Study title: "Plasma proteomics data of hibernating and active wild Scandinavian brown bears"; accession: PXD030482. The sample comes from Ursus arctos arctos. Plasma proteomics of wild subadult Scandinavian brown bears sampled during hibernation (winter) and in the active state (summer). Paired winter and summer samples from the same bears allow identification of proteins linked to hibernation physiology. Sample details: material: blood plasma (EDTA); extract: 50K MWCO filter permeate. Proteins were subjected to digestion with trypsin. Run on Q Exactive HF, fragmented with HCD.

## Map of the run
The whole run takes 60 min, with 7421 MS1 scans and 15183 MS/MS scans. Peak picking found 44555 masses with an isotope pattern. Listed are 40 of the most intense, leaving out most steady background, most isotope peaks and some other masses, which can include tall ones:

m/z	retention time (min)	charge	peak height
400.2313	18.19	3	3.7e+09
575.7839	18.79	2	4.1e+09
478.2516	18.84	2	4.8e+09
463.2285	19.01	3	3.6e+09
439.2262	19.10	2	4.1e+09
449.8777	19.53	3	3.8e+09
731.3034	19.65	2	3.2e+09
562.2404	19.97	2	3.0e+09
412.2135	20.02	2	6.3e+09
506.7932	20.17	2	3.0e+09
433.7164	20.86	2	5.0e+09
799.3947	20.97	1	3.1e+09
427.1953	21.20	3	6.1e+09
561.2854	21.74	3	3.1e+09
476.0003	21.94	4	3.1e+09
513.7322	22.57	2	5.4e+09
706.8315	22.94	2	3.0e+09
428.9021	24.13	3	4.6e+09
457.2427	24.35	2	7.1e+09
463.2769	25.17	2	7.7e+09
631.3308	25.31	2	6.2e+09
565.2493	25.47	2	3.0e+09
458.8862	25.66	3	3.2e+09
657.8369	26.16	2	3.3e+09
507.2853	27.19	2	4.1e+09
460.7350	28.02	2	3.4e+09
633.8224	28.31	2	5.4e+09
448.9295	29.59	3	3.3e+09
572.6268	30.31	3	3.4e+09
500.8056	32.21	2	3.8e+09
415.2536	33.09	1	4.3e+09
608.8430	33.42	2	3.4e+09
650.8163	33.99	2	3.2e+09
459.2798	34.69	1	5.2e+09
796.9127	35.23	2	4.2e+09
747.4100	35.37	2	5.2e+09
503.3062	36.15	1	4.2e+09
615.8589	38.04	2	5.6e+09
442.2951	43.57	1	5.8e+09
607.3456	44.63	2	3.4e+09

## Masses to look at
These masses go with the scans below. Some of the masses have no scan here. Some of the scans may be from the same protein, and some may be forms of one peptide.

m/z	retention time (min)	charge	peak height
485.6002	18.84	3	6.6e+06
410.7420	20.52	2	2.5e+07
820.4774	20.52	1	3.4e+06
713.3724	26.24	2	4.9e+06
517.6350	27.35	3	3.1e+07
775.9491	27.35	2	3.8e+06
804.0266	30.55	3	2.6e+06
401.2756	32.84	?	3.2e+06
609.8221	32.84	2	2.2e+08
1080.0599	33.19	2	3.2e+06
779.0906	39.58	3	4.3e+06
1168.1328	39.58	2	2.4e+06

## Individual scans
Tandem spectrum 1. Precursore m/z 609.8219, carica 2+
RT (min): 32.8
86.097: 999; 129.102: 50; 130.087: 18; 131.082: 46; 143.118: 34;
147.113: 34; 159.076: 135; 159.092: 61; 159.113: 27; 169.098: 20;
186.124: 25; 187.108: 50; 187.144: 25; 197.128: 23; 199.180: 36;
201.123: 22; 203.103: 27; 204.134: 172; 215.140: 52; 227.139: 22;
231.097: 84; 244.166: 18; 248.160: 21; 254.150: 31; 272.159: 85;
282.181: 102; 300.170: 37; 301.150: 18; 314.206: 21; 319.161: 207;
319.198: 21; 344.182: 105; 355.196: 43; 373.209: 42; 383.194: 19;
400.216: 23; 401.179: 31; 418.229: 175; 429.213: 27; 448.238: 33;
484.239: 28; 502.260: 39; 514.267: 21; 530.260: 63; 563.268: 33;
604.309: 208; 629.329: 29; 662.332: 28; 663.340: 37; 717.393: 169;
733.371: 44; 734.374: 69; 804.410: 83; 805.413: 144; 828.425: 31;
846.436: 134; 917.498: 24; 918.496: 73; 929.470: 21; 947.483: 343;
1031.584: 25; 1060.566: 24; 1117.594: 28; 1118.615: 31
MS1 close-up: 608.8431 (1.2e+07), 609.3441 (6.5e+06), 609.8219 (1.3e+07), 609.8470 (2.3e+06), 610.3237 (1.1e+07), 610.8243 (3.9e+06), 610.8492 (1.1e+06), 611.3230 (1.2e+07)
Best match: TGITELWVDGK
Confidence: almost certain
Close rivals: none
Labelled peaks: 147.113: y1 +K; 204.134: y2 +G; 319.161: y3 +D; 418.229: y4 +V; 604.309: y5 +W; 717.393: y6 +L; 846.436: y7 +E; 947.483: y8 +T; 1060.566: y9 +I; 1117.594: y10 +G; 159.076: b2 +TG; 272.159: b3 +I; 373.209: b4 +T; 129.102: y1-H2O; 130.087: y1-NH3; 186.124: y2-H2O; 187.108: y2-NH3; 301.150: y3-H2O; 400.216: y4-H2O; 828.425: y7-H2O; 929.470: y8-H2O; 254.150: b3-H2O; 355.196: b4-H2O; 484.239: b5-H2O; 131.082: a2; 244.166: a3; 187.144: IT-CO internal; 197.128: IT-H2O internal; 203.103: TE-CO internal; 215.140: IT internal; 231.097: TE internal; 300.170: LW internal; 344.182: ITE internal; 401.179: WVD internal; 429.213: ELW internal; 514.267: LWVD internal; 530.260: TELW internal; 86.097: L/I immonium; 159.092: W immonium
Probably co-isolated: VSLLAAVDEATK, charge 2, m/z 608.84; its peaks: 248.160: y2; 319.198: y3; 448.238: y4; 563.268: y5; 662.332: y6; 733.371: y7; 804.410: y8; 917.498: y9

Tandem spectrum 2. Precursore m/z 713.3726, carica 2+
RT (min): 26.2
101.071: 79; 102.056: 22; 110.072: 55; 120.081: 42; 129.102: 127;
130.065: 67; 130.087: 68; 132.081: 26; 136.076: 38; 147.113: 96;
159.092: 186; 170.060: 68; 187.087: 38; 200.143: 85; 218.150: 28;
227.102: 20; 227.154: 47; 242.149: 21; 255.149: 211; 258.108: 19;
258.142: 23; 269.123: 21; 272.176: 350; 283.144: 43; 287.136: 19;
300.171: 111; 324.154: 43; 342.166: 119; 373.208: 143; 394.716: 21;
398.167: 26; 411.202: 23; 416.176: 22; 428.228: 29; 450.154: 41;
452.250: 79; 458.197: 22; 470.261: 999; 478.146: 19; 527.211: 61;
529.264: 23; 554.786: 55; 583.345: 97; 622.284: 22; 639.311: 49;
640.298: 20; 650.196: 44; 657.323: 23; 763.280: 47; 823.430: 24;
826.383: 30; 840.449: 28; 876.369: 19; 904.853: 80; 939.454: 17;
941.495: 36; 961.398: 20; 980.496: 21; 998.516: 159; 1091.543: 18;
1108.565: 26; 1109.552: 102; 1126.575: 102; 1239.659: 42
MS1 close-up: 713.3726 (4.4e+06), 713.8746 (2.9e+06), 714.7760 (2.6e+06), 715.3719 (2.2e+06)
Best match: WLQGTQELPPEK
Confidence: almost certain
Close rivals: none
Labelled peaks: 147.113: y1 +K; 373.208: y3 +PE; 470.261: y4 +P; 583.345: y5 +L; 840.449: y7 +QE; 941.495: y8 +T; 998.516: y9 +G; 1126.575: y10 +Q; 1239.659: y11 +L; 300.171: b2 +WL; 428.228: b3 +Q; 129.102: y1-H2O; 130.087: y1-NH3; 258.142: y2-H2O; 452.250: y4-H2O; 980.496: y9-H2O; 1108.565: y10-H2O; 1109.552: y10-NH3; 554.786: y10-H2O²⁺; 411.202: b3-NH3; 939.454: b8-NH3; 272.176: a2; 227.102: PE internal; 242.149: LQ internal; 258.108: QE internal; 269.123: QGT-H2O internal; 287.136: QGT internal; 324.154: PPE internal; 416.176: GTQE internal; 101.071: Q immonium; 102.056: E immonium; 159.092: W immonium

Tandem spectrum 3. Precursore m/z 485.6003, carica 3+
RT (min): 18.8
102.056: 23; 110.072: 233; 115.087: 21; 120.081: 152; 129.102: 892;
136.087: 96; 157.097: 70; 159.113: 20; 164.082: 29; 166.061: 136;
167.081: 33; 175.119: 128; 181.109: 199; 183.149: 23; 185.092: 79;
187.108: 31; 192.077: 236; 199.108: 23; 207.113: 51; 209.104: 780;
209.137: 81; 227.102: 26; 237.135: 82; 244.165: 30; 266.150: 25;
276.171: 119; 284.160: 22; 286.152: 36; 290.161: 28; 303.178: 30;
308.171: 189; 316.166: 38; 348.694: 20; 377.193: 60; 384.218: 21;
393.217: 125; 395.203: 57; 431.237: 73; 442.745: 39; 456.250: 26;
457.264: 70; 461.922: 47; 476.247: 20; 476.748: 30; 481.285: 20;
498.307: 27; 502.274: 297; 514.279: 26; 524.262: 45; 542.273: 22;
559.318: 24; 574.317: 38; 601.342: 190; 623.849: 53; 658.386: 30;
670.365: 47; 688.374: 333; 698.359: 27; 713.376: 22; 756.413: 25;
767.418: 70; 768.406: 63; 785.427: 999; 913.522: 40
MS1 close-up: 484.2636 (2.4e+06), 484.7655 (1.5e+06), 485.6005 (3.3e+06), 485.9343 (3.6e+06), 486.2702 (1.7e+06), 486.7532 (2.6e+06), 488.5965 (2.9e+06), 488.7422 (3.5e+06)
Best match: AHVSFKPSVAQQR
Confidence: almost certain
Close rivals: none
Labelled peaks: 175.119: y1 +R; 303.178: y2 +Q; 431.237: y3 +Q; 502.274: y4 +A; 601.342: y5 +V; 688.374: y6 +S; 785.427: y7 +P; 393.217: y7²⁺; 913.522: y8 +K; 457.264: y8²⁺; 574.317: y10²⁺ +SF; 623.849: y11²⁺ +V; 461.922: y12³⁺ +H; 209.104: b2 +AH; 308.171: b3 +V; 395.203: b4 +S; 542.273: b5 +F; 670.365: b6 +K; 767.418: b7 +P; 286.152: y2-NH3; 768.406: y7-NH3; 290.161: b3-H2O; 377.193: b4-H2O; 524.262: b5-H2O; 181.109: a2; 514.279: a5; 157.097: PS-CO internal; 159.113: VS-CO internal; 167.081: PS-H2O internal; 185.092: PS internal; 187.108: VS internal; 237.135: HV internal; 266.150: PSV-H2O internal; 276.171: FK internal; 284.160: PSV internal; 110.072: H immonium; 120.081: F immonium

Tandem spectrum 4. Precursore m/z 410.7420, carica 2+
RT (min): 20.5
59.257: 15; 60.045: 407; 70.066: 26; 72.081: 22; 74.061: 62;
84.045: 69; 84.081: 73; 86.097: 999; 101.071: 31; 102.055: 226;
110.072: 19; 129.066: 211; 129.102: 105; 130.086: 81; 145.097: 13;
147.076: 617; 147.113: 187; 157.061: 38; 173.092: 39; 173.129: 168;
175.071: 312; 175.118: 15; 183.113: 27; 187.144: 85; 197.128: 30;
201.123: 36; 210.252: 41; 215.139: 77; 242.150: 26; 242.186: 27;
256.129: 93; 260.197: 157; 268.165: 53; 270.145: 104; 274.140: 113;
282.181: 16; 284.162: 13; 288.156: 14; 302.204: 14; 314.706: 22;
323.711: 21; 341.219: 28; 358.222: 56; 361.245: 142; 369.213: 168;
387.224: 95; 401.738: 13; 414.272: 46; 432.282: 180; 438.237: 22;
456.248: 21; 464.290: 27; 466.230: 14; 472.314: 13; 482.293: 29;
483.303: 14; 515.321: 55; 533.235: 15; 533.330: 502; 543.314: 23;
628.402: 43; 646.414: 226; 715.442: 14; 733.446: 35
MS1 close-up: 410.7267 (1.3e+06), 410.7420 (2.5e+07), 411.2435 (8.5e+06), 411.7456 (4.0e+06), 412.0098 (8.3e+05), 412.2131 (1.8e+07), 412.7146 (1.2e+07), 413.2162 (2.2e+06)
Best match: SSLTATIK
Confidence: almost certain
Close rivals: none
Labelled peaks: 147.113: y1 +K; 260.197: y2 +I; 361.245: y3 +T; 432.282: y4 +A; 533.330: y5 +T; 646.414: y6 +L; 323.711: y6²⁺; 733.446: y7 +S; 175.071: b2 +SS; 288.156: b3 +L; 129.102: y1-H2O; 130.086: y1-NH3; 242.186: y2-H2O; 414.272: y4-H2O; 515.321: y5-H2O; 628.402: y6-H2O; 314.706: y6-H2O²⁺; 715.442: y7-H2O; 358.222: y7-H2O²⁺; 157.061: b2-H2O; 270.145: b3-H2O; 60.045: a1; 147.076: a2; 401.738: precursor-H2O²⁺; 145.097: TA-CO internal; 173.092: TA internal; 173.129: SL-CO internal; 183.113: SL-H2O internal; 187.144: LT-CO internal; 197.128: LT-H2O internal; 201.123: SL internal; 215.139: LT internal; 256.129: TAT-H2O internal; 274.140: TAT internal; 387.224: LTAT internal; 74.061: T immonium; 84.081: K-NH3 immonium; 86.097: L/I immonium

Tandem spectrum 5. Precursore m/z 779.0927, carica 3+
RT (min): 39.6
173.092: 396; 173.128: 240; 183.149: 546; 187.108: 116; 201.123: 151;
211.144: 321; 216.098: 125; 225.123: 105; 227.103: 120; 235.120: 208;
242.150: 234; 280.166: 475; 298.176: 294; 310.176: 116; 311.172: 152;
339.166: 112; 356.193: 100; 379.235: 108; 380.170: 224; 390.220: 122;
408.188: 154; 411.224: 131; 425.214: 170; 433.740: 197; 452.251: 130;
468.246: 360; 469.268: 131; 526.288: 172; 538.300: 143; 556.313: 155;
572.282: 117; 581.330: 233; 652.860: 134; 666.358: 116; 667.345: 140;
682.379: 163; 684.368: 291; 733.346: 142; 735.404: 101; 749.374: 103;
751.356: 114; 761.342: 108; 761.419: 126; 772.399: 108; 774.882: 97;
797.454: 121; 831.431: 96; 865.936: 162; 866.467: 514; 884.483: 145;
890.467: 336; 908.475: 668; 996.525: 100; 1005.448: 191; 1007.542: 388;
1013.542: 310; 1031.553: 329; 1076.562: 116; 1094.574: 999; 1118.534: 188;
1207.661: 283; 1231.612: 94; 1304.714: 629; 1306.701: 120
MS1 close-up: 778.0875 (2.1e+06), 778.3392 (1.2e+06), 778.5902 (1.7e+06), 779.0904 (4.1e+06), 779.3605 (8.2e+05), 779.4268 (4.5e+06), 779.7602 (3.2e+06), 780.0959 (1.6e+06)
Best match: LQGGLSQLSFPLSVEPTLGTYK
Confidence: almost certain
Close rivals: none
Labelled peaks: 310.176: y2 +YK; 411.224: y3 +T; 468.246: y4 +G; 581.330: y5 +L; 682.379: y6 +T; 390.220: y7²⁺ +P; 908.475: y8 +E; 1007.542: y9 +V; 1094.574: y10 +S; 1207.661: y11 +L; 1304.714: y12 +P; 652.860: y12²⁺; 242.150: b2 +LQ; 356.193: b4 +GG; 556.313: b6 +LS; 684.368: b7 +Q; 797.454: b8 +L; 884.483: b9 +S; 1031.553: b10 +F; 761.419: y7-H2O; 1076.562: y10-H2O; 225.123: b2-NH3; 339.166: b4-NH3; 452.251: b5-NH3; 538.300: b6-H2O; 666.358: b7-H2O; 667.345: b7-NH3; 866.467: b9-H2O; 1013.542: b10-H2O; 173.128: LS-CO internal; 183.149: PL-CO internal; 187.108: SV internal; 201.123: LS internal; 211.144: PL internal; 216.098: SQ internal; 227.103: EP internal; 280.166: PLS-H2O internal; 298.176: PLS internal; 526.288: PLSVE internal

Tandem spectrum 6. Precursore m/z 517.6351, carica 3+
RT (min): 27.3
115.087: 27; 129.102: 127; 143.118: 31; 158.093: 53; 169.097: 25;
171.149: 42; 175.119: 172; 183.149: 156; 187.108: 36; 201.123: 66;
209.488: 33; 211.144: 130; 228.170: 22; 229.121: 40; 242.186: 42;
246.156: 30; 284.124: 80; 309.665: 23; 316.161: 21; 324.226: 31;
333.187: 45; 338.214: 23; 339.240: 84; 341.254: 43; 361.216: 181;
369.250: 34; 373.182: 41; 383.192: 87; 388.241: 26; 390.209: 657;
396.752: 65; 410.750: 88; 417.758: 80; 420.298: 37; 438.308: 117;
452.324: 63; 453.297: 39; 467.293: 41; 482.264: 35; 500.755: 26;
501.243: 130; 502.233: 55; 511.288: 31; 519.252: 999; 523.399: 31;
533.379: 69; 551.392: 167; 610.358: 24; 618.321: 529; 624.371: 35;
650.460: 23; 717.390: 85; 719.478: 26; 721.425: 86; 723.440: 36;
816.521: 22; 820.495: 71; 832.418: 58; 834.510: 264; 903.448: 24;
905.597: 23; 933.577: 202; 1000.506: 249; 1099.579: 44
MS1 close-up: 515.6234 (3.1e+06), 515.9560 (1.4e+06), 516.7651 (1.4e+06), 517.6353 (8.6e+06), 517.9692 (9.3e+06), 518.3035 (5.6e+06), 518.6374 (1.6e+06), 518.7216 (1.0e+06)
Best match: LPLKVPADVVEGSAR
Confidence: almost certain
Close rivals: none
Labelled peaks: 175.119: y1 +R; 246.156: y2 +A; 333.187: y3 +S; 390.209: y4 +G; 519.252: y5 +E; 618.321: y6 +V; 309.665: y6²⁺; 717.390: y7 +V; 832.418: y8 +D; 903.448: y9 +A; 1000.506: y10 +P; 500.755: y10²⁺; 1099.579: y11 +V; 211.144: b2 +LP; 324.226: b3 +L; 452.324: b4 +K; 551.392: b5 +V; 719.478: b7 +PA; 834.510: b8 +D; 417.758: b8²⁺; 933.577: b9 +V; 467.293: b9²⁺; 158.093: y1-NH3; 316.161: y3-NH3; 373.182: y4-NH3; 501.243: y5-H2O; 533.379: b5-H2O; 183.149: a2; 523.399: a5; 169.097: PA internal; 228.170: KV internal; 242.186: LK internal; 284.124: PAD internal; 339.240: PLK internal; 341.254: LKV internal; 383.192: VPAD internal; 438.308: PLKV internal; 482.264: PADVV internal

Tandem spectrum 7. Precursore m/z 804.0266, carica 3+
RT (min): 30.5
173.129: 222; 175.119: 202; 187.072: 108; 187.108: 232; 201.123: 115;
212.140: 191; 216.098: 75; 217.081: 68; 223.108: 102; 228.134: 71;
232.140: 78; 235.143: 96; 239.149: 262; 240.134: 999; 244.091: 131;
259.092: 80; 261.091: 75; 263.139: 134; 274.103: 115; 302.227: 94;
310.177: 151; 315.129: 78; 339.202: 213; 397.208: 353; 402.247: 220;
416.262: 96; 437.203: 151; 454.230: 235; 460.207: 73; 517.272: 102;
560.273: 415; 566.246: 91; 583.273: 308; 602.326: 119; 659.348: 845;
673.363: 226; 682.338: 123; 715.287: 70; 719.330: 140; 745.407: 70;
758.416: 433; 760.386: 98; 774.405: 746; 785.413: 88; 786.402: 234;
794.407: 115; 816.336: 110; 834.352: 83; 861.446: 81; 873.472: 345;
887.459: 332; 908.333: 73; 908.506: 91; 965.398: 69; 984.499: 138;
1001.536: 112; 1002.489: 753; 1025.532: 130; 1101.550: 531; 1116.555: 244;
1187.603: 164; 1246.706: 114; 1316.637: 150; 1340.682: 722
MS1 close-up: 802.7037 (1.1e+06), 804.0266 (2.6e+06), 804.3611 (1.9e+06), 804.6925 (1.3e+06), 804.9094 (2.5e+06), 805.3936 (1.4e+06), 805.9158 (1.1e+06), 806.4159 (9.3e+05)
Best match: SVSGESGETMEEADQVTLYSYK
Confidence: almost certain
Close rivals: none
Labelled peaks: 310.177: y2 +YK; 397.208: y3 +S; 560.273: y4 +Y; 673.363: y5 +L; 774.405: y6 +T; 873.472: y7 +V; 1001.536: y8 +Q; 1116.555: y9 +D; 1187.603: y10 +A; 1316.637: y11 +E; 187.108: b2 +SV; 460.207: b5 +SGE; 834.352: b9; 965.398: b10 +M; 984.499: y8-NH3; 715.287: b8-H2O; 816.336: b9-H2O; 274.103: SGE internal; 315.129: ADQ internal

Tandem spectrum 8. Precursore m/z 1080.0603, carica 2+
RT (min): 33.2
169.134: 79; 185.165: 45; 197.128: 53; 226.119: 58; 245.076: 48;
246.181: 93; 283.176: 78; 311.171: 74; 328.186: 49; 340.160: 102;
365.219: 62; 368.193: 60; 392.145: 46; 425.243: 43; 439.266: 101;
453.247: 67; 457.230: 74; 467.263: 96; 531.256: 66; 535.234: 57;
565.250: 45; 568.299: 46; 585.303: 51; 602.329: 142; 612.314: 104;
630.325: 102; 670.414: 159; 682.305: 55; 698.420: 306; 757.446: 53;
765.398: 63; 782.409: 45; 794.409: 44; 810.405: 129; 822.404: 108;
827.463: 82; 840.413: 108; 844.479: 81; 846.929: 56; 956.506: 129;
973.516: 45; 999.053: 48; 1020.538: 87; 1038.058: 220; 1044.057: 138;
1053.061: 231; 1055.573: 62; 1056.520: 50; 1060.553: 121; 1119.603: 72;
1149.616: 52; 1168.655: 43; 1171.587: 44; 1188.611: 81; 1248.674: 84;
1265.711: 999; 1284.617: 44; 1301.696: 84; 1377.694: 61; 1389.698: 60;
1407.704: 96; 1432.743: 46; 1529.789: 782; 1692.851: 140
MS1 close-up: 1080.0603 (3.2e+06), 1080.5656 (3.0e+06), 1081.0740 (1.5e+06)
Best match: GVGGPVYPMLQSESSPVVEVK
Confidence: almost certain
Close rivals: none
Labelled peaks: 246.181: y2 +VK; 670.414: y6; 757.446: y7 +S; 844.479: y8 +S; 973.516: y9 +E; 1060.553: y10 +S; 1188.611: y11 +Q; 1301.696: y12 +L; 1432.743: y13 +M; 1529.789: y14 +P; 765.398: y14²⁺; 1692.851: y15 +Y; 846.929: y15²⁺; 368.193: b5; 467.263: b6 +V; 630.325: b7 +Y; 1171.587: y11-NH3; 612.314: b7-H2O; 840.413: b9-H2O; 439.266: a6; 602.329: a7; 311.171: VGGP internal; 328.186: VVE internal

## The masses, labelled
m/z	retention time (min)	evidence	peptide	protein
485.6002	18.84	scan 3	AHVSFKPSVAQQR	ITIH2
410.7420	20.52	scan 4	SSLTATIK	Ig-like domain-containing protein (A0A452QNT5)
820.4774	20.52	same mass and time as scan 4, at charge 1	SSLTATIK	Ig-like domain-containing protein (A0A452QNT5)
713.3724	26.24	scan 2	WLQGTQELPPEK	Ig-like domain-containing protein (A0A452QNT5)
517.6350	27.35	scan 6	LPLKVPADVVEGSAR	Pregnancy zone protein-like (A0A8M1H324)
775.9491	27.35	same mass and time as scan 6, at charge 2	LPLKVPADVVEGSAR	Pregnancy zone protein-like (A0A8M1H324)
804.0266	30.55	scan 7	SVSGESGETMEEADQVTLYSYK	ITIH2
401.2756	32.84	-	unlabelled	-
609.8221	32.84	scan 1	TGITELWVDGK	CRP
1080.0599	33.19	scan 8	GVGGPVYPMLQSESSPVVEVK	Pregnancy zone protein-like (A0A8M1H324)
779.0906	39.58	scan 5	LQGGLSQLSFPLSVEPTLGTYK	Pregnancy zone protein-like (A0A8M1H324)
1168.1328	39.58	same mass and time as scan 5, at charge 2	LQGGLSQLSFPLSVEPTLGTYK	Pregnancy zone protein-like (A0A8M1H324)

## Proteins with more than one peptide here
- Scans 2 and 4: 2 peptides of Ig-like domain-containing protein (A0A452QNT5, Ursus americanus). These scans cover residues 306-313 and 358-369 of its 447 residues.
- Scans 3 and 7: 2 peptides of Inter-alpha-trypsin inhibitor heavy chain H2 (ITIH2, A0A8M1H2G9, Ursus maritimus). These scans cover residues 55-76 and 247-259 of its 946 residues.
- Scans 5, 6 and 8: 3 peptides of Pregnancy zone protein-like (LOC103669182, A0A8M1H324, Ursus maritimus). These scans cover residues 180-201, 710-730 and 933-947 of its 1478 residues.